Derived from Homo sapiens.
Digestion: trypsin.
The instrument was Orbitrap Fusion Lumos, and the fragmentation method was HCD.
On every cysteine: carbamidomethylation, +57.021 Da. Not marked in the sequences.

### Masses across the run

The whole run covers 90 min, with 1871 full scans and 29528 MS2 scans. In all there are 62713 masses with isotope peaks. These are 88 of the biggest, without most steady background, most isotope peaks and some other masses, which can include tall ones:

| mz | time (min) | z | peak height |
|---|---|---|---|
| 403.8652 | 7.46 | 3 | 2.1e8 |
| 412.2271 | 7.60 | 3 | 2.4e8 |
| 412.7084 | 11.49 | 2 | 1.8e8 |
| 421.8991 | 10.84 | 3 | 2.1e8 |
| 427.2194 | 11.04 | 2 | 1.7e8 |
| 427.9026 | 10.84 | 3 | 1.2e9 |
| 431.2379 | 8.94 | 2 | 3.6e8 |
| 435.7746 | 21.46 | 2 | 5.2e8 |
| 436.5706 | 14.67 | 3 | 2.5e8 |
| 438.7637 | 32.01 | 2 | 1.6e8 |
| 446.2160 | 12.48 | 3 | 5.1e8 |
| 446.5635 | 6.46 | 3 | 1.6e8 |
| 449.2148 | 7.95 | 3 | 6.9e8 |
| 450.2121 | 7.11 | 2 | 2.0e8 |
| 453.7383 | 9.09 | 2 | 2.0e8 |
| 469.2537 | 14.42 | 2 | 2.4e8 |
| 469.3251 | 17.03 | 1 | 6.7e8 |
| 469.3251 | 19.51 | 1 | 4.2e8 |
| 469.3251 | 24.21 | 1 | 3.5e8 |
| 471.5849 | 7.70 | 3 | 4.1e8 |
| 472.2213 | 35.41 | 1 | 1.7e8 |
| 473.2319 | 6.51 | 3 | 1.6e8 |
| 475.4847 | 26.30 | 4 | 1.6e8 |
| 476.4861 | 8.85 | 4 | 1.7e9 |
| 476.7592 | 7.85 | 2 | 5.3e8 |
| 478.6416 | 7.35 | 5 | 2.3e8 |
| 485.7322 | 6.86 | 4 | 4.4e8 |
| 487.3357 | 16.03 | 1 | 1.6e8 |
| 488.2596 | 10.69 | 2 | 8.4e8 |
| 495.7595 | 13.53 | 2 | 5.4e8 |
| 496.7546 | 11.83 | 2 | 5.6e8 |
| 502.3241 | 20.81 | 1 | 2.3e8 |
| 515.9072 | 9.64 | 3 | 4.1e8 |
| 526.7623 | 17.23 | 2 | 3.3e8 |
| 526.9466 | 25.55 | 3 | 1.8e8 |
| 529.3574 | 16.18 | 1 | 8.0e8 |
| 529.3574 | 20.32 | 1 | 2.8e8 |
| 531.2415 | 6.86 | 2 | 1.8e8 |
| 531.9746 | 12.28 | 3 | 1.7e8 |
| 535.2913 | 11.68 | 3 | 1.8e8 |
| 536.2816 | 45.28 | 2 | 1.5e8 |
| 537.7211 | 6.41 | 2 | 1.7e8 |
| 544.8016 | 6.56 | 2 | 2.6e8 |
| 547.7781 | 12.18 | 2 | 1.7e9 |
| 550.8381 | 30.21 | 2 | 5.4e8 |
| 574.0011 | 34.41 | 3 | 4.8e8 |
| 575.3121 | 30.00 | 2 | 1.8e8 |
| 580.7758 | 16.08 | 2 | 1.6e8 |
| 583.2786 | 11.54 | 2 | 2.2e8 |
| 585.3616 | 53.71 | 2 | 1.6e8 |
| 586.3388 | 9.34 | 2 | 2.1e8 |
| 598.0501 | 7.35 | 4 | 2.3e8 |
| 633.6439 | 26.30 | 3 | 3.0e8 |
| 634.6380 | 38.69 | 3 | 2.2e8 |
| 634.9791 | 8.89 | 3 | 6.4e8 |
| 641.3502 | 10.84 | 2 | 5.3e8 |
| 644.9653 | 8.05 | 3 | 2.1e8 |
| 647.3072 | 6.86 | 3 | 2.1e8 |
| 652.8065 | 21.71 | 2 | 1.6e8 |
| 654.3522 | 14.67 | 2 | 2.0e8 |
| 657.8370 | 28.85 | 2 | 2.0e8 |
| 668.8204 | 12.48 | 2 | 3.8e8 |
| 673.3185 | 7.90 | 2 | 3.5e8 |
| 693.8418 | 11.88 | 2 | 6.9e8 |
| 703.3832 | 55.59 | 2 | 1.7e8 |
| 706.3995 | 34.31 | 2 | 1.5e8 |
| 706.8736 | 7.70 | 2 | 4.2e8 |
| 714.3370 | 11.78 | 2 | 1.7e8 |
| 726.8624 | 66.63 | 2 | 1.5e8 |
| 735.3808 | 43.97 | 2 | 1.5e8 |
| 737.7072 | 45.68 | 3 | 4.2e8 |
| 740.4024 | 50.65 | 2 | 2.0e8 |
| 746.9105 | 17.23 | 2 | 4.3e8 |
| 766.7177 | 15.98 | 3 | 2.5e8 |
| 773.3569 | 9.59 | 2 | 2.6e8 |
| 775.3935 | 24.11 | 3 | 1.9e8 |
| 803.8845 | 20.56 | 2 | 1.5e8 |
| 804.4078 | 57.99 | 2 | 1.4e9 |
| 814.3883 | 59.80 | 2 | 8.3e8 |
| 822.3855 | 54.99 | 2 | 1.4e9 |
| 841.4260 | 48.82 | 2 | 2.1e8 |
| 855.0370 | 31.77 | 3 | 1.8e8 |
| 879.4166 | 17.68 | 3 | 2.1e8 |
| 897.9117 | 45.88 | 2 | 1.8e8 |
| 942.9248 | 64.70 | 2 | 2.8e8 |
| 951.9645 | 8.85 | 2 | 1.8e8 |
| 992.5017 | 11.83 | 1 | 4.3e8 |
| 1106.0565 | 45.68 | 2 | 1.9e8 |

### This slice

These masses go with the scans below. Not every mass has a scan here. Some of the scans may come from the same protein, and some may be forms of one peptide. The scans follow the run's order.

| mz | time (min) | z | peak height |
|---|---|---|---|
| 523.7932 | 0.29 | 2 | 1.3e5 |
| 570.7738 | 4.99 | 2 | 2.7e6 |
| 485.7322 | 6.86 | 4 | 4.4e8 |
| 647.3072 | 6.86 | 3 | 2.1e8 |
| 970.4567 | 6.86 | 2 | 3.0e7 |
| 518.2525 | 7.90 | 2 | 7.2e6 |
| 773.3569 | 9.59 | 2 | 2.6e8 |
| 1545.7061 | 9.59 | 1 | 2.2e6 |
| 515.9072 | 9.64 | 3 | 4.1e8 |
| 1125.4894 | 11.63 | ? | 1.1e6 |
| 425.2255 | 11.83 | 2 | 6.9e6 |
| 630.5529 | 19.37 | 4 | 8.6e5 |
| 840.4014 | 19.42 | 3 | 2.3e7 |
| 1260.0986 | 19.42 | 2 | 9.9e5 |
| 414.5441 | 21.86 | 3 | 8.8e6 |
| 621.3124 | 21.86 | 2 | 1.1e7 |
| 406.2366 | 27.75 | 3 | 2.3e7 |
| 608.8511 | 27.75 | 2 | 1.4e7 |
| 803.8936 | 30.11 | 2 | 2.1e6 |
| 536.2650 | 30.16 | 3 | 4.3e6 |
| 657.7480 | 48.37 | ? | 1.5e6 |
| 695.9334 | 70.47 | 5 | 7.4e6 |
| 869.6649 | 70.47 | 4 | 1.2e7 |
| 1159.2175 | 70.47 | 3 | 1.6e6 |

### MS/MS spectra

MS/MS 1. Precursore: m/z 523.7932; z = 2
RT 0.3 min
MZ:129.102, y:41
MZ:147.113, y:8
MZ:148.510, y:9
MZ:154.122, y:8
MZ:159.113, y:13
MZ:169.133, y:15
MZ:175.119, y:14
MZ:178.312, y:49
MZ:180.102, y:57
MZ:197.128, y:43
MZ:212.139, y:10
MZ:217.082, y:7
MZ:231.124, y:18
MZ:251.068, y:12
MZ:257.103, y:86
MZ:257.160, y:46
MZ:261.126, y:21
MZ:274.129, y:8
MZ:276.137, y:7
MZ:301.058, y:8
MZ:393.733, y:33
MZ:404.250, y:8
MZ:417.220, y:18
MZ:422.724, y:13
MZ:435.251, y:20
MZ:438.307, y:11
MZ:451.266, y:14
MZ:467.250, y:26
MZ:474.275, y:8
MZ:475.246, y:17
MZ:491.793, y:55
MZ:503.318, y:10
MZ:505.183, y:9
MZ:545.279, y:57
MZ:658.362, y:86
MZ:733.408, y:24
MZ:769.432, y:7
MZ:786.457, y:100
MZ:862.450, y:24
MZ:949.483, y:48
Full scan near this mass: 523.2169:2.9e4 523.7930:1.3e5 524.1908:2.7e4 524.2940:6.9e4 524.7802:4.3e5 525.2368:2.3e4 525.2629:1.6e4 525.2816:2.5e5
Likeliest peptide: LM(+15.99)KLQNQR
Estimated probability: 99%
Not ruled out: none in contention
Ions assigned:
MZ:129.102, y:41, ion:unassigned
MZ:147.113, y:8, ion:unassigned
MZ:148.510, y:9, ion:unassigned
MZ:154.122, y:8, ion:unassigned
MZ:159.113, y:13, ion:unassigned
MZ:169.133, y:15, ion:unassigned
MZ:175.119, y:14, ion:y1
MZ:178.312, y:49, ion:unassigned
MZ:180.102, y:57, ion:unassigned
MZ:197.128, y:43, ion:b2-CH4SO
MZ:212.139, y:10, ion:unassigned
MZ:217.082, y:7, ion:unassigned
MZ:231.124, y:18, ion:unassigned
MZ:251.068, y:12, ion:unassigned
MZ:257.103, y:86, ion:unassigned
MZ:257.160, y:46, ion:unassigned
MZ:261.126, y:21, ion:b2
MZ:274.129, y:8, ion:unassigned
MZ:276.137, y:7, ion:unassigned
MZ:301.058, y:8, ion:unassigned
MZ:393.733, y:33, ion:y6(2+)
MZ:404.250, y:8, ion:unassigned
MZ:417.220, y:18, ion:y3
MZ:422.724, y:13, ion:unassigned
MZ:435.251, y:20, ion:y7-CH4SO(2+)
MZ:438.307, y:11, ion:b4-CH4SO
MZ:451.266, y:14, ion:unassigned
MZ:467.250, y:26, ion:y7(2+)
MZ:474.275, y:8, ion:unassigned
MZ:475.246, y:17, ion:unassigned
MZ:491.793, y:55, ion:parent-CH4SO(2+)
MZ:503.318, y:10, ion:unassigned
MZ:505.183, y:9, ion:unassigned
MZ:545.279, y:57, ion:y4
MZ:658.362, y:86, ion:y5
MZ:733.408, y:24, ion:unassigned
MZ:769.432, y:7, ion:y6-NH3
MZ:786.457, y:100, ion:y6
MZ:862.450, y:24, ion:unassigned
MZ:949.483, y:48, ion:unassigned
Probably co-isolated: VSETEVKEK, charge 2, m/z 524.78; its peaks: y1 147.113, y3 404.250, y4 503.318, y6 733.408, y7 862.450, y8 949.483

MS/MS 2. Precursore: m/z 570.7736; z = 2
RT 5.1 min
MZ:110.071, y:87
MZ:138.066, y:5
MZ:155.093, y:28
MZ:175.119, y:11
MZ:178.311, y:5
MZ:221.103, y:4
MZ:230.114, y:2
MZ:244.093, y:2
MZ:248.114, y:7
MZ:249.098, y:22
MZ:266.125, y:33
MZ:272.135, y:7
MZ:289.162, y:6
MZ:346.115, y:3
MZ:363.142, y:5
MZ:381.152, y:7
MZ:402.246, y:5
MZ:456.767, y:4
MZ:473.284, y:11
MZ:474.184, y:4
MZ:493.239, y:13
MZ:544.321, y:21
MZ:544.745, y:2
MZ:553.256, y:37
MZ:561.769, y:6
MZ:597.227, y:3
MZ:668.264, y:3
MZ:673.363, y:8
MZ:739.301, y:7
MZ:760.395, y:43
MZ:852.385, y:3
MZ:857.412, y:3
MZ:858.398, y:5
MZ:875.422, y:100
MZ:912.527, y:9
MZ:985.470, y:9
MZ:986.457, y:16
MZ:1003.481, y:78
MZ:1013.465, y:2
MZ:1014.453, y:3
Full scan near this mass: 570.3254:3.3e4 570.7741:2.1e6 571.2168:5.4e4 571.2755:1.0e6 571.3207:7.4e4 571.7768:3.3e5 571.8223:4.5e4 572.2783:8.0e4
Likeliest peptide: HQDSEAAINR
Estimated probability: 99%
Not ruled out: none in contention
Ions assigned:
MZ:110.071, y:87, ion:imm(H)
MZ:138.066, y:5, ion:unassigned
MZ:155.093, y:28, ion:unassigned
MZ:175.119, y:11, ion:y1
MZ:178.311, y:5, ion:unassigned
MZ:221.103, y:4, ion:unassigned
MZ:230.114, y:2, ion:unassigned
MZ:244.093, y:2, ion:int. QD
MZ:248.114, y:7, ion:b2-H2O
MZ:249.098, y:22, ion:b2-NH3
MZ:266.125, y:33, ion:b2
MZ:272.135, y:7, ion:y2-NH3
MZ:289.162, y:6, ion:y2
MZ:346.115, y:3, ion:unassigned
MZ:363.142, y:5, ion:b3-H2O
MZ:381.152, y:7, ion:b3
MZ:402.246, y:5, ion:y3
MZ:456.767, y:4, ion:unassigned
MZ:473.284, y:11, ion:y4
MZ:474.184, y:4, ion:unassigned
MZ:493.239, y:13, ion:y9-H2O(2+)
MZ:544.321, y:21, ion:y5
MZ:544.745, y:2, ion:unassigned
MZ:553.256, y:37, ion:unassigned
MZ:561.769, y:6, ion:parent-H2O(2+)
MZ:597.227, y:3, ion:b5
MZ:668.264, y:3, ion:b6
MZ:673.363, y:8, ion:y6
MZ:739.301, y:7, ion:b7
MZ:760.395, y:43, ion:y7
MZ:852.385, y:3, ion:b8
MZ:857.412, y:3, ion:y8-H2O
MZ:858.398, y:5, ion:y8-NH3
MZ:875.422, y:100, ion:y8
MZ:912.527, y:9, ion:unassigned
MZ:985.470, y:9, ion:y9-H2O
MZ:986.457, y:16, ion:y9-NH3
MZ:1003.481, y:78, ion:y9
MZ:1013.465, y:2, ion:unassigned
MZ:1014.453, y:3, ion:unassigned

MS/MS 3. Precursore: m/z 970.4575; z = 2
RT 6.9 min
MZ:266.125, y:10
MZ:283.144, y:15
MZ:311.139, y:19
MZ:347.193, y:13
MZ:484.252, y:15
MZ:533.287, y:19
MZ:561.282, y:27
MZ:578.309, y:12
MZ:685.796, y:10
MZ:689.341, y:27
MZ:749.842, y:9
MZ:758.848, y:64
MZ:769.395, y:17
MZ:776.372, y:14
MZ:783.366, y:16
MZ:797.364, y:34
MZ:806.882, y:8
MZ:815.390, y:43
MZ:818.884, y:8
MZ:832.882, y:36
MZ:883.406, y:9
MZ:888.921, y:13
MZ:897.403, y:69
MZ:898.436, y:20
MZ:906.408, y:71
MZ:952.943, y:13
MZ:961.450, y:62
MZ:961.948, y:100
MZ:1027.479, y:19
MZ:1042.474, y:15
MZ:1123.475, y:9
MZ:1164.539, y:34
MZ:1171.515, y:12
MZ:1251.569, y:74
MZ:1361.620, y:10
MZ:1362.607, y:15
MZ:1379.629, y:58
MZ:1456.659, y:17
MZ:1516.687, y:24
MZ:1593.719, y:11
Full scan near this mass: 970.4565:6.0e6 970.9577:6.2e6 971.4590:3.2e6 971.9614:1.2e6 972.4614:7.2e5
Likeliest peptide: YFLHQSHEEREHAEK
Estimated probability: 99%
Not ruled out: none in contention
Ions assigned:
MZ:266.125, y:10, ion:int. HQ
MZ:283.144, y:15, ion:a2
MZ:311.139, y:19, ion:b2
MZ:347.193, y:13, ion:y3
MZ:484.252, y:15, ion:y4
MZ:533.287, y:19, ion:a4
MZ:561.282, y:27, ion:b4
MZ:578.309, y:12, ion:unassigned
MZ:685.796, y:10, ion:unassigned
MZ:689.341, y:27, ion:b5
MZ:749.842, y:9, ion:y12-H2O(2+)
MZ:758.848, y:64, ion:y12(2+)
MZ:769.395, y:17, ion:y6
MZ:776.372, y:14, ion:b6
MZ:783.366, y:16, ion:unassigned
MZ:797.364, y:34, ion:b12(2+)
MZ:806.882, y:8, ion:y13-NH3(2+)
MZ:815.390, y:43, ion:y13(2+)
MZ:818.884, y:8, ion:unassigned
MZ:832.882, y:36, ion:b13(2+)
MZ:883.406, y:9, ion:unassigned
MZ:888.921, y:13, ion:y14(2+)
MZ:897.403, y:69, ion:b14(2+)
MZ:898.436, y:20, ion:y7
MZ:906.408, y:71, ion:unassigned
MZ:952.943, y:13, ion:unassigned
MZ:961.450, y:62, ion:parent-H2O(2+)
MZ:961.948, y:100, ion:parent-NH3(2+)
MZ:1027.479, y:19, ion:y8
MZ:1042.474, y:15, ion:b8
MZ:1123.475, y:9, ion:unassigned
MZ:1164.539, y:34, ion:y9
MZ:1171.515, y:12, ion:b9
MZ:1251.569, y:74, ion:y10
MZ:1361.620, y:10, ion:y11-H2O
MZ:1362.607, y:15, ion:y11-NH3
MZ:1379.629, y:58, ion:y11
MZ:1456.659, y:17, ion:b11
MZ:1516.687, y:24, ion:y12
MZ:1593.719, y:11, ion:b12

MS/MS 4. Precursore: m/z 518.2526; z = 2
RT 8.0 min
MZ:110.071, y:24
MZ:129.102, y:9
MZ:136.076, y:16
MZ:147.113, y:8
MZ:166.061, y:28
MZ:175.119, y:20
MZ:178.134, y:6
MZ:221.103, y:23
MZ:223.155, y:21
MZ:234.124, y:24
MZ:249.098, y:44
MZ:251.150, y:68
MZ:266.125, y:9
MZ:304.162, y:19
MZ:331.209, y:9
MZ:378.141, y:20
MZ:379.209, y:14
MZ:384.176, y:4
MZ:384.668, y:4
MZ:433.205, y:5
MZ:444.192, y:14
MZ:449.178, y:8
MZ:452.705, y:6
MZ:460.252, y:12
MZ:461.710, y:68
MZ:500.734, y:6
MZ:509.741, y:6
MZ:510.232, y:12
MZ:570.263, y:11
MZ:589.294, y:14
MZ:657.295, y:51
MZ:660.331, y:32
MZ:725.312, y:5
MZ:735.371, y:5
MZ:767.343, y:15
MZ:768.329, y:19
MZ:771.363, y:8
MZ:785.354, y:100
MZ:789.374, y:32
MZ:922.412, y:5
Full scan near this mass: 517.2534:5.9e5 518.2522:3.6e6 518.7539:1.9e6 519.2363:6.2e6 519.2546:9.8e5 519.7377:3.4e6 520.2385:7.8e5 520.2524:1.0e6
Likeliest peptide: LHQSHEER
Estimated probability: 99%
Not ruled out: none in contention
Ions assigned:
MZ:110.071, y:24, ion:imm(H)
MZ:129.102, y:9, ion:unassigned
MZ:136.076, y:16, ion:unassigned
MZ:147.113, y:8, ion:unassigned
MZ:166.061, y:28, ion:unassigned
MZ:175.119, y:20, ion:y1
MZ:178.134, y:6, ion:unassigned
MZ:221.103, y:23, ion:unassigned
MZ:223.155, y:21, ion:a2
MZ:234.124, y:24, ion:unassigned
MZ:249.098, y:44, ion:unassigned
MZ:251.150, y:68, ion:b2
MZ:266.125, y:9, ion:int. HQ
MZ:304.162, y:19, ion:y2
MZ:331.209, y:9, ion:unassigned
MZ:378.141, y:20, ion:unassigned
MZ:379.209, y:14, ion:b3
MZ:384.176, y:4, ion:y6-H2O(2+)
MZ:384.668, y:4, ion:y6-NH3(2+)
MZ:433.205, y:5, ion:y3
MZ:444.192, y:14, ion:unassigned
MZ:449.178, y:8, ion:unassigned
MZ:452.705, y:6, ion:y7-H2O(2+)
MZ:460.252, y:12, ion:unassigned
MZ:461.710, y:68, ion:y7(2+)
MZ:500.734, y:6, ion:unassigned
MZ:509.741, y:6, ion:parent-NH3(2+)
MZ:510.232, y:12, ion:unassigned
MZ:570.263, y:11, ion:y4
MZ:589.294, y:14, ion:unassigned
MZ:657.295, y:51, ion:y5
MZ:660.331, y:32, ion:unassigned
MZ:725.312, y:5, ion:unassigned
MZ:735.371, y:5, ion:unassigned
MZ:767.343, y:15, ion:y6-H2O
MZ:768.329, y:19, ion:y6-NH3
MZ:771.363, y:8, ion:unassigned
MZ:785.354, y:100, ion:y6
MZ:789.374, y:32, ion:unassigned
MZ:922.412, y:5, ion:y7

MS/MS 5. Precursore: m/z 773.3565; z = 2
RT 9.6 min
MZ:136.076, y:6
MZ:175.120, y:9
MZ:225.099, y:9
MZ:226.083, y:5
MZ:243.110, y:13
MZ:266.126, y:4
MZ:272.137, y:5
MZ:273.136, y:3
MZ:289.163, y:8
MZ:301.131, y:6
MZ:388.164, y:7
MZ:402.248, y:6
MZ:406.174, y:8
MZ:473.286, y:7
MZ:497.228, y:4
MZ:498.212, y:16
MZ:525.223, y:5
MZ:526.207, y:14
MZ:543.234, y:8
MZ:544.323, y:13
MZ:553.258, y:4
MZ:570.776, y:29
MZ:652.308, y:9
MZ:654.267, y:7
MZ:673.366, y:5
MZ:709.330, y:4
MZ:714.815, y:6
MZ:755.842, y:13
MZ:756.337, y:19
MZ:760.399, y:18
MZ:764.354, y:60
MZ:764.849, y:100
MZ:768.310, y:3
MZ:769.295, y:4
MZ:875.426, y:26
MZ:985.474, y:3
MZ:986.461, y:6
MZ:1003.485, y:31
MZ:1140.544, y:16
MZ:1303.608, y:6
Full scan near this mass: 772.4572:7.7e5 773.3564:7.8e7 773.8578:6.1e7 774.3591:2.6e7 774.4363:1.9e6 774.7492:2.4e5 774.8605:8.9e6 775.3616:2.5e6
Compared with scan 2, this peptide measures about 405.17 Da heavier. The peaks in common include scan 2's y2, y3, y4, y5, y6, y7, y8 and y9.
Likeliest peptide: QNYHQDSEAAINR
Estimated probability: 99%
Not ruled out: none in contention
Ions assigned:
MZ:136.076, y:6, ion:imm(Y)
MZ:175.120, y:9, ion:y1
MZ:225.099, y:9, ion:b2-H2O
MZ:226.083, y:5, ion:b2-NH3
MZ:243.110, y:13, ion:b2
MZ:266.126, y:4, ion:int. HQ
MZ:272.137, y:5, ion:y2-NH3
MZ:273.136, y:3, ion:int. YH-CO
MZ:289.163, y:8, ion:y2
MZ:301.131, y:6, ion:int. YH
MZ:388.164, y:7, ion:b3-H2O
MZ:402.248, y:6, ion:y3
MZ:406.174, y:8, ion:b3
MZ:473.286, y:7, ion:y4
MZ:497.228, y:4, ion:unassigned
MZ:498.212, y:16, ion:unassigned
MZ:525.223, y:5, ion:b4-H2O
MZ:526.207, y:14, ion:b4-NH3
MZ:543.234, y:8, ion:b4
MZ:544.323, y:13, ion:y5
MZ:553.258, y:4, ion:unassigned
MZ:570.776, y:29, ion:y10(2+)
MZ:652.308, y:9, ion:y11(2+)
MZ:654.267, y:7, ion:b5-NH3
MZ:673.366, y:5, ion:y6
MZ:709.330, y:4, ion:y12(2+)
MZ:714.815, y:6, ion:unassigned
MZ:755.842, y:13, ion:unassigned
MZ:756.337, y:19, ion:unassigned
MZ:760.399, y:18, ion:y7
MZ:764.354, y:60, ion:parent-H2O(2+)
MZ:764.849, y:100, ion:parent-NH3(2+)
MZ:768.310, y:3, ion:b6-H2O
MZ:769.295, y:4, ion:b6-NH3
MZ:875.426, y:26, ion:y8
MZ:985.474, y:3, ion:y9-H2O
MZ:986.461, y:6, ion:y9-NH3
MZ:1003.485, y:31, ion:y9
MZ:1140.544, y:16, ion:y10
MZ:1303.608, y:6, ion:y11

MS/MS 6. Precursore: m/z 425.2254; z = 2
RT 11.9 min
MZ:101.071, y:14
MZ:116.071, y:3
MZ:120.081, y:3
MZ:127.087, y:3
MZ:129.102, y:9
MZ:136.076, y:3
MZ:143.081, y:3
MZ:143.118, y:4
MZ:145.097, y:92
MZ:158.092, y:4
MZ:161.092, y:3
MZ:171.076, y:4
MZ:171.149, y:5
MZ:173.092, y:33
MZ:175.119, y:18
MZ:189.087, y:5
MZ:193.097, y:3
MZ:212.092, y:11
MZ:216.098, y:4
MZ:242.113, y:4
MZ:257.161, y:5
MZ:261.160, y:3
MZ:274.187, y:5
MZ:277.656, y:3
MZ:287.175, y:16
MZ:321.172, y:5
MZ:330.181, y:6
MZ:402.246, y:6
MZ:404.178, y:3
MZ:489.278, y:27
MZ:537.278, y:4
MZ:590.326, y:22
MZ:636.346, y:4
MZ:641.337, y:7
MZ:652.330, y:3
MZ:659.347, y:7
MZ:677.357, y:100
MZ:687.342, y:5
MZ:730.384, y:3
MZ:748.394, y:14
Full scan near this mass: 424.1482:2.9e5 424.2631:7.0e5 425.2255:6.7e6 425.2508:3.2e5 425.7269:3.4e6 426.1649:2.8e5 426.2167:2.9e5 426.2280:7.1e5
Likeliest peptide: TASTSQVR
Estimated probability: 99%
Not ruled out: none in contention
Ions assigned:
MZ:101.071, y:14, ion:imm(Q)
MZ:116.071, y:3, ion:unassigned
MZ:120.081, y:3, ion:unassigned
MZ:127.087, y:3, ion:unassigned
MZ:129.102, y:9, ion:unassigned
MZ:136.076, y:3, ion:unassigned
MZ:143.081, y:3, ion:unassigned
MZ:143.118, y:4, ion:unassigned
MZ:145.097, y:92, ion:a2
MZ:158.092, y:4, ion:y1-NH3
MZ:161.092, y:3, ion:int. ST-CO
MZ:171.076, y:4, ion:int. ST-H2O
MZ:171.149, y:5, ion:unassigned
MZ:173.092, y:33, ion:b2
MZ:175.119, y:18, ion:y1
MZ:189.087, y:5, ion:int. ST
MZ:193.097, y:3, ion:unassigned
MZ:212.092, y:11, ion:unassigned
MZ:216.098, y:4, ion:int. SQ
MZ:242.113, y:4, ion:b3-H2O
MZ:257.161, y:5, ion:y2-NH3
MZ:261.160, y:3, ion:unassigned
MZ:274.187, y:5, ion:y2
MZ:277.656, y:3, ion:unassigned
MZ:287.175, y:16, ion:unassigned
MZ:321.172, y:5, ion:unassigned
MZ:330.181, y:6, ion:y6-H2O(2+)
MZ:402.246, y:6, ion:y3
MZ:404.178, y:3, ion:int. STSQ
MZ:489.278, y:27, ion:y4
MZ:537.278, y:4, ion:unassigned
MZ:590.326, y:22, ion:y5
MZ:636.346, y:4, ion:unassigned
MZ:641.337, y:7, ion:unassigned
MZ:652.330, y:3, ion:unassigned
MZ:659.347, y:7, ion:y6-H2O
MZ:677.357, y:100, ion:y6
MZ:687.342, y:5, ion:unassigned
MZ:730.384, y:3, ion:y7-H2O
MZ:748.394, y:14, ion:y7

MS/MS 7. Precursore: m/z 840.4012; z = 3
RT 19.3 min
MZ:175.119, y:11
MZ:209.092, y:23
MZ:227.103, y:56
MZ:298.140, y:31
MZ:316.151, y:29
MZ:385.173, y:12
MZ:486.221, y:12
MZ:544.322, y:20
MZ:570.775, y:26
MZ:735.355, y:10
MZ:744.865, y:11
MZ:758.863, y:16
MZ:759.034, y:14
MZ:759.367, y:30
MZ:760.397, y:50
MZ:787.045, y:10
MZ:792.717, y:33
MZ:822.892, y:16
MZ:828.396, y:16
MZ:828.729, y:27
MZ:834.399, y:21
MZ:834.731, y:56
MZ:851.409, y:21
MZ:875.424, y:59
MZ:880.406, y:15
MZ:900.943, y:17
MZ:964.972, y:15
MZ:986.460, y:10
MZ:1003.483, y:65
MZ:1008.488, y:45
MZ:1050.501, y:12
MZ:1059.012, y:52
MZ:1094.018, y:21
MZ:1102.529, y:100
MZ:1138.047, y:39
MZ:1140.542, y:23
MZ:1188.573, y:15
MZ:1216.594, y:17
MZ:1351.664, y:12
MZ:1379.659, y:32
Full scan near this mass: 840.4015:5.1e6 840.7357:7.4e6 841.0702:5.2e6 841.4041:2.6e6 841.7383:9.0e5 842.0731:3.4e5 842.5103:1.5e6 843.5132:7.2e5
Against scan 5, this peptide measures about 973.48 Da heavier. The peaks in common include that scan's y1, y5, y7, y8, y9, y10 and y10(2+). Moved by the same mass: that scan's b2 to 1216.594 (b11 here), b3 to 1379.659 (b12 here).
Likeliest peptide: (+42.01)-TTASTSQVRQNYHQDSEAAINR
Estimated probability: 99%
Not ruled out: none in contention
Ions assigned:
MZ:175.119, y:11, ion:y1
MZ:209.092, y:23, ion:unassigned
MZ:227.103, y:56, ion:b2-H2O
MZ:298.140, y:31, ion:b3-H2O
MZ:316.151, y:29, ion:b3
MZ:385.173, y:12, ion:b4-H2O
MZ:486.221, y:12, ion:b5-H2O
MZ:544.322, y:20, ion:y5
MZ:570.775, y:26, ion:y10(2+)
MZ:735.355, y:10, ion:y19(3+)
MZ:744.865, y:11, ion:unassigned
MZ:758.863, y:16, ion:b13(2+)
MZ:759.034, y:14, ion:y20(3+)
MZ:759.367, y:30, ion:y20(3+) iso1
MZ:760.397, y:50, ion:y7
MZ:787.045, y:10, ion:unassigned
MZ:792.717, y:33, ion:y21(3+)
MZ:822.892, y:16, ion:b14(2+)
MZ:828.396, y:16, ion:unassigned
MZ:828.729, y:27, ion:unassigned
MZ:834.399, y:21, ion:parent-H2O(3+)
MZ:834.731, y:56, ion:parent-NH3(3+)
MZ:851.409, y:21, ion:y14(2+)
MZ:875.424, y:59, ion:y8
MZ:880.406, y:15, ion:b15(2+)
MZ:900.943, y:17, ion:y15(2+)
MZ:964.972, y:15, ion:y16(2+)
MZ:986.460, y:10, ion:y9-NH3
MZ:1003.483, y:65, ion:y9
MZ:1008.488, y:45, ion:y17(2+)
MZ:1050.501, y:12, ion:y18-NH3(2+)
MZ:1059.012, y:52, ion:y18(2+)
MZ:1094.018, y:21, ion:y19-NH3(2+)
MZ:1102.529, y:100, ion:unassigned
MZ:1138.047, y:39, ion:y20(2+)
MZ:1140.542, y:23, ion:y10
MZ:1188.573, y:15, ion:y21(2+)
MZ:1216.594, y:17, ion:b11
MZ:1351.664, y:12, ion:a12
MZ:1379.659, y:32, ion:b12

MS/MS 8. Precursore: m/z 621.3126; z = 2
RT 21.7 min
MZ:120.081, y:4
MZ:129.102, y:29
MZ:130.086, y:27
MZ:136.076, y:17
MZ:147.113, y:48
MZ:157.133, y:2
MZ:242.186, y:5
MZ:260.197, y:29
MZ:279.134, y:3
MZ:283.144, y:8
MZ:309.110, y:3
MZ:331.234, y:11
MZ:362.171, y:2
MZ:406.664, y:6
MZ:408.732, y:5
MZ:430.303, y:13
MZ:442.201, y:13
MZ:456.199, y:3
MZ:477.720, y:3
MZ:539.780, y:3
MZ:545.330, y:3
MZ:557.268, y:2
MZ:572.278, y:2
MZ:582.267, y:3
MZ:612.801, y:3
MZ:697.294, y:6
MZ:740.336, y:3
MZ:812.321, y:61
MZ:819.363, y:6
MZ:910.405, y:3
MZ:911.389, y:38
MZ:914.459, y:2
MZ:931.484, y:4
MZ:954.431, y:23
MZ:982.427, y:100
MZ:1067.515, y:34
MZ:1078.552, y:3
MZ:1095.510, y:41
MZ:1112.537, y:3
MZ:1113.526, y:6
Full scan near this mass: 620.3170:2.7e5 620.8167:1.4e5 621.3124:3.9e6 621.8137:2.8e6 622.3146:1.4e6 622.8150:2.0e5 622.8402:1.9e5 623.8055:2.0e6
Likeliest peptide: YFDRDDVALK
Estimated probability: 99%
Not ruled out: none in contention
Ions assigned:
MZ:120.081, y:4, ion:imm(F)
MZ:129.102, y:29, ion:y1-H2O
MZ:130.086, y:27, ion:y1-NH3
MZ:136.076, y:17, ion:imm(Y)
MZ:147.113, y:48, ion:y1
MZ:157.133, y:2, ion:unassigned
MZ:242.186, y:5, ion:y2-H2O
MZ:260.197, y:29, ion:y2
MZ:279.134, y:3, ion:unassigned
MZ:283.144, y:8, ion:a2
MZ:309.110, y:3, ion:unassigned
MZ:331.234, y:11, ion:y3
MZ:362.171, y:2, ion:unassigned
MZ:406.664, y:6, ion:b6(2+)
MZ:408.732, y:5, ion:y7(2+)
MZ:430.303, y:13, ion:y4
MZ:442.201, y:13, ion:unassigned
MZ:456.199, y:3, ion:b7(2+)
MZ:477.720, y:3, ion:unassigned
MZ:539.780, y:3, ion:y9(2+)
MZ:545.330, y:3, ion:y5
MZ:557.268, y:2, ion:unassigned
MZ:572.278, y:2, ion:unassigned
MZ:582.267, y:3, ion:b4
MZ:612.801, y:3, ion:parent-NH3(2+)
MZ:697.294, y:6, ion:b5
MZ:740.336, y:3, ion:unassigned
MZ:812.321, y:61, ion:b6
MZ:819.363, y:6, ion:unassigned
MZ:910.405, y:3, ion:unassigned
MZ:911.389, y:38, ion:b7
MZ:914.459, y:2, ion:y8-NH3
MZ:931.484, y:4, ion:y8
MZ:954.431, y:23, ion:a8
MZ:982.427, y:100, ion:b8
MZ:1067.515, y:34, ion:a9
MZ:1078.552, y:3, ion:y9
MZ:1095.510, y:41, ion:b9
MZ:1112.537, y:3, ion:unassigned
MZ:1113.526, y:6, ion:unassigned

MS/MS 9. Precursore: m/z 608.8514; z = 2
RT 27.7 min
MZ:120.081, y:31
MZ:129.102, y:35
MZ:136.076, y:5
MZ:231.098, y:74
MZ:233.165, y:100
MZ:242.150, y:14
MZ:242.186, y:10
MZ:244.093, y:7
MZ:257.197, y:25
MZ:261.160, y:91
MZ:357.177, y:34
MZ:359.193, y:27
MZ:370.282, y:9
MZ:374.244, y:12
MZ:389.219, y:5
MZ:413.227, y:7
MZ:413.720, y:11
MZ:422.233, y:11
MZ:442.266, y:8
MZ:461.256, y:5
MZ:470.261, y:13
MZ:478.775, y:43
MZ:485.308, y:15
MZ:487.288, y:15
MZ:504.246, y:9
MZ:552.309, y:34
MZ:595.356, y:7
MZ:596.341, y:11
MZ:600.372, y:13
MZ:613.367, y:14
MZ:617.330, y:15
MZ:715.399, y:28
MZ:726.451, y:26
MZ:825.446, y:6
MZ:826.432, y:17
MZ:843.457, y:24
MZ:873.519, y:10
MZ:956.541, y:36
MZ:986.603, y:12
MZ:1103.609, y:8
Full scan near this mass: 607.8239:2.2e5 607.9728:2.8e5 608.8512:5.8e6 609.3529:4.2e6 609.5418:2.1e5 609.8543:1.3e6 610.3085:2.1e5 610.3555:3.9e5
Likeliest peptide: IFLQDIKKPD
Estimated probability: 99%
Not ruled out: none in contention
Ions assigned:
MZ:120.081, y:31, ion:imm(F)
MZ:129.102, y:35, ion:unassigned
MZ:136.076, y:5, ion:unassigned
MZ:231.098, y:74, ion:y2
MZ:233.165, y:100, ion:a2
MZ:242.150, y:14, ion:int. LQ
MZ:242.186, y:10, ion:int. IK
MZ:244.093, y:7, ion:int. QD
MZ:257.197, y:25, ion:int. KK
MZ:261.160, y:91, ion:b2
MZ:357.177, y:34, ion:int. LQD
MZ:359.193, y:27, ion:y3
MZ:370.282, y:9, ion:int. IKK
MZ:374.244, y:12, ion:b3
MZ:389.219, y:5, ion:int. FLQ
MZ:413.227, y:7, ion:y7-H2O(2+)
MZ:413.720, y:11, ion:y7-NH3(2+)
MZ:422.233, y:11, ion:y7(2+)
MZ:442.266, y:8, ion:unassigned
MZ:461.256, y:5, ion:unassigned
MZ:470.261, y:13, ion:y4-NH3
MZ:478.775, y:43, ion:y8(2+)
MZ:485.308, y:15, ion:int. DIKK
MZ:487.288, y:15, ion:y4
MZ:504.246, y:9, ion:int. FLQD
MZ:552.309, y:34, ion:y9(2+)
MZ:595.356, y:7, ion:unassigned
MZ:596.341, y:11, ion:unassigned
MZ:600.372, y:13, ion:y5
MZ:613.367, y:14, ion:unassigned
MZ:617.330, y:15, ion:b5
MZ:715.399, y:28, ion:y6
MZ:726.451, y:26, ion:unassigned
MZ:825.446, y:6, ion:y7-H2O
MZ:826.432, y:17, ion:y7-NH3
MZ:843.457, y:24, ion:y7
MZ:873.519, y:10, ion:unassigned
MZ:956.541, y:36, ion:y8
MZ:986.603, y:12, ion:b8
MZ:1103.609, y:8, ion:y9

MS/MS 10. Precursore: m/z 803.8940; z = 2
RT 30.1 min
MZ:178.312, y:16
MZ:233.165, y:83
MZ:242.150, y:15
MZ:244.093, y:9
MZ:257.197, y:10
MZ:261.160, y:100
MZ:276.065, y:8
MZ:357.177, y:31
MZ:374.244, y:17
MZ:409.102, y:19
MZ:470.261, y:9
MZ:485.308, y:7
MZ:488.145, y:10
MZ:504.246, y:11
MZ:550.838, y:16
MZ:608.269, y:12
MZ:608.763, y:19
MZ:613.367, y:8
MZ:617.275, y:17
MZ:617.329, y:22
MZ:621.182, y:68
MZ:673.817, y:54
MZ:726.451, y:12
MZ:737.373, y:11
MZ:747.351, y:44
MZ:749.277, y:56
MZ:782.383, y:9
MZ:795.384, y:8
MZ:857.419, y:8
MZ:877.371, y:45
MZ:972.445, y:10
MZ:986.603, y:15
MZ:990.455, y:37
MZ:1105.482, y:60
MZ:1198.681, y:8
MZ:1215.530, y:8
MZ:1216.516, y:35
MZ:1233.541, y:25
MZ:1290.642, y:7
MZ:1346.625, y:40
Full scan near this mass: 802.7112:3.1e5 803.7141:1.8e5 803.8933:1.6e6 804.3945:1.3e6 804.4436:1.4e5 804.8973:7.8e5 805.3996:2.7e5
Against scan 9, the neutral mass is about 390.09 Da heavier. Shared peaks include that scan's b2, b3, b5 and b8. Shifted by that mass: scan 9's y2 to 621.182 (y5 here), y3 to 749.277 (y6 here), y4 to 877.371 (y7 here), y5 to 990.455 (y8 here), y6 to 1105.482 (y9 here).
Likeliest peptide: IFLQDIKKPDCDD
Estimated probability: 99%
Not ruled out: none in contention
Ions assigned:
MZ:178.312, y:16, ion:unassigned
MZ:233.165, y:83, ion:a2
MZ:242.150, y:15, ion:int. LQ
MZ:244.093, y:9, ion:int. QD
MZ:257.197, y:10, ion:int. KK
MZ:261.160, y:100, ion:b2
MZ:276.065, y:8, ion:int. DC
MZ:357.177, y:31, ion:int. LQD
MZ:374.244, y:17, ion:b3
MZ:409.102, y:19, ion:y3
MZ:470.261, y:9, ion:int. LQDI
MZ:485.308, y:7, ion:int. DIKK
MZ:488.145, y:10, ion:int. PDCD
MZ:504.246, y:11, ion:int. FLQD
MZ:550.838, y:16, ion:unassigned
MZ:608.269, y:12, ion:y10-H2O(2+)
MZ:608.763, y:19, ion:y10-NH3(2+)
MZ:613.367, y:8, ion:unassigned
MZ:617.275, y:17, ion:y10(2+)
MZ:617.329, y:22, ion:b5
MZ:621.182, y:68, ion:y5
MZ:673.817, y:54, ion:y11(2+)
MZ:726.451, y:12, ion:unassigned
MZ:737.373, y:11, ion:b12(2+)
MZ:747.351, y:44, ion:y12(2+)
MZ:749.277, y:56, ion:y6
MZ:782.383, y:9, ion:unassigned
MZ:795.384, y:8, ion:parent-NH3(2+)
MZ:857.419, y:8, ion:unassigned
MZ:877.371, y:45, ion:y7
MZ:972.445, y:10, ion:y8-H2O
MZ:986.603, y:15, ion:b8
MZ:990.455, y:37, ion:y8
MZ:1105.482, y:60, ion:y9
MZ:1198.681, y:8, ion:b10
MZ:1215.530, y:8, ion:y10-H2O
MZ:1216.516, y:35, ion:y10-NH3
MZ:1233.541, y:25, ion:y10
MZ:1290.642, y:7, ion:unassigned
MZ:1346.625, y:40, ion:y11

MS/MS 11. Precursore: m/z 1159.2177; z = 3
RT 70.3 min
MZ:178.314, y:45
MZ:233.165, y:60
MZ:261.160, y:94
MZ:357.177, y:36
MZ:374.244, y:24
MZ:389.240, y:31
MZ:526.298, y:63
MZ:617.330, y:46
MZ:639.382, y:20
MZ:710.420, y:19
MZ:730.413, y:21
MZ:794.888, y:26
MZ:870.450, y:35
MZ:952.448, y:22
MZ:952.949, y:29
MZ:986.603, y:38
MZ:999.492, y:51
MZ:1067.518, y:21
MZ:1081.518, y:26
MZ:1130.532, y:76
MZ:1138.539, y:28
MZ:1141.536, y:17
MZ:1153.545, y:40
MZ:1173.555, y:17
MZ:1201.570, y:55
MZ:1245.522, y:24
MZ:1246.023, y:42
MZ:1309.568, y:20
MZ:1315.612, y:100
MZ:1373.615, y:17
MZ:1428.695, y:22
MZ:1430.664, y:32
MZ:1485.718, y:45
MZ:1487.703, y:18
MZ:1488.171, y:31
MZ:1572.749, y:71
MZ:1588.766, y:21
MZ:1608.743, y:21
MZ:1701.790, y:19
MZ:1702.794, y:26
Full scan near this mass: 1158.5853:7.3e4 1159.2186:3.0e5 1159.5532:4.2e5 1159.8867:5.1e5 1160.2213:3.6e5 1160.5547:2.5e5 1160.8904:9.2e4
Relative to scan 10, this peptide measures about 1868.86 Da heavier. Recurring here: that scan's b2, b3, b5 and b8.
Likeliest peptide: IFLQDIKKPDCDDWESGLNAMECALHLEK
Estimated probability: 99%
Not ruled out: none in contention
Ions assigned:
MZ:178.314, y:45, ion:unassigned
MZ:233.165, y:60, ion:a2
MZ:261.160, y:94, ion:b2
MZ:357.177, y:36, ion:int. LQD
MZ:374.244, y:24, ion:b3
MZ:389.240, y:31, ion:y3
MZ:526.298, y:63, ion:y4
MZ:617.330, y:46, ion:b5
MZ:639.382, y:20, ion:y5
MZ:710.420, y:19, ion:y6
MZ:730.413, y:21, ion:b6
MZ:794.888, y:26, ion:b13(2+)
MZ:870.450, y:35, ion:y7
MZ:952.448, y:22, ion:b15(2+)
MZ:952.949, y:29, ion:b15(2+) iso1
MZ:986.603, y:38, ion:b8
MZ:999.492, y:51, ion:y8
MZ:1067.518, y:21, ion:unassigned
MZ:1081.518, y:26, ion:unassigned
MZ:1130.532, y:76, ion:y9
MZ:1138.539, y:28, ion:unassigned
MZ:1141.536, y:17, ion:unassigned
MZ:1153.545, y:40, ion:parent-NH3(3+)
MZ:1173.555, y:17, ion:b20(2+)
MZ:1201.570, y:55, ion:y10
MZ:1245.522, y:24, ion:y21(2+)
MZ:1246.023, y:42, ion:y21(2+) iso1
MZ:1309.568, y:20, ion:y22(2+)
MZ:1315.612, y:100, ion:y11
MZ:1373.615, y:17, ion:y23(2+)
MZ:1428.695, y:22, ion:y12
MZ:1430.664, y:32, ion:unassigned
MZ:1485.718, y:45, ion:y13
MZ:1487.703, y:18, ion:unassigned
MZ:1488.171, y:31, ion:unassigned
MZ:1572.749, y:71, ion:y14
MZ:1588.766, y:21, ion:b13
MZ:1608.743, y:21, ion:unassigned
MZ:1701.790, y:19, ion:y15
MZ:1702.794, y:26, ion:y15 iso1

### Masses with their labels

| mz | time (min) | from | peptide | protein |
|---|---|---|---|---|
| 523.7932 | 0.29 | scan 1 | LM(+15.99)KLQNQR | FTH1 |
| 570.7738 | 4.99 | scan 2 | HQDSEAAINR | FTH1 |
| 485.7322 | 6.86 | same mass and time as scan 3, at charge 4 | YFLHQSHEEREHAEK | FTH1 |
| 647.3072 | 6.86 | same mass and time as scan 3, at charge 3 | YFLHQSHEEREHAEK | FTH1 |
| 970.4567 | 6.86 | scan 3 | YFLHQSHEEREHAEK | FTH1 |
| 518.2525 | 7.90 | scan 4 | LHQSHEER | FTH1 |
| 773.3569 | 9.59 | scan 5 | QNYHQDSEAAINR | FTH1 |
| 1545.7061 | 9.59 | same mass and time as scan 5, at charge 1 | QNYHQDSEAAINR | FTH1 |
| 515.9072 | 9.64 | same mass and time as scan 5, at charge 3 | QNYHQDSEAAINR | FTH1 |
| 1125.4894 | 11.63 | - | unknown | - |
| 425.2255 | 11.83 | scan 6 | TASTSQVR | FTH1 |
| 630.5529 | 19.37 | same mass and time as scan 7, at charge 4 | (+42.01)-TTASTSQVRQNYHQDSEAAINR | FTH1 |
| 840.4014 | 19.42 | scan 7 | (+42.01)-TTASTSQVRQNYHQDSEAAINR | FTH1 |
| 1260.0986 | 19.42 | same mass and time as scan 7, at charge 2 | (+42.01)-TTASTSQVRQNYHQDSEAAINR | FTH1 |
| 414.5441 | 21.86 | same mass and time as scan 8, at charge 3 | YFDRDDVALK | FTH1 |
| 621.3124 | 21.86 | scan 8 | YFDRDDVALK | FTH1 |
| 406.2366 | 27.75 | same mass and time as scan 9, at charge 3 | IFLQDIKKPD | FTH1 |
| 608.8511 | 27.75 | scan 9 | IFLQDIKKPD | FTH1 |
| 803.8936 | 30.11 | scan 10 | IFLQDIKKPDCDD | FTH1 |
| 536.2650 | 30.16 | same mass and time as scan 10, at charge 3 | IFLQDIKKPDCDD | FTH1 |
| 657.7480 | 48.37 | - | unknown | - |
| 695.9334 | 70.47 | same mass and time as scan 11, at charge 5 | IFLQDIKKPDCDDWESGLNAMECALHLEK | FTH1 |
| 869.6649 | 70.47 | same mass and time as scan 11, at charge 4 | IFLQDIKKPDCDDWESGLNAMECALHLEK | FTH1 |
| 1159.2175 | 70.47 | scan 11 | IFLQDIKKPDCDDWESGLNAMECALHLEK | FTH1 |

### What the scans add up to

- Scans 1, 2, 3, 4, 5, 6, 7, 8, 9, 10 and 11: 11 peptides of Ferritin heavy chain (FTH1, P02794). These scans cover residues 2-23, 41-50, 55-77 and 81-109 of its 183 residues.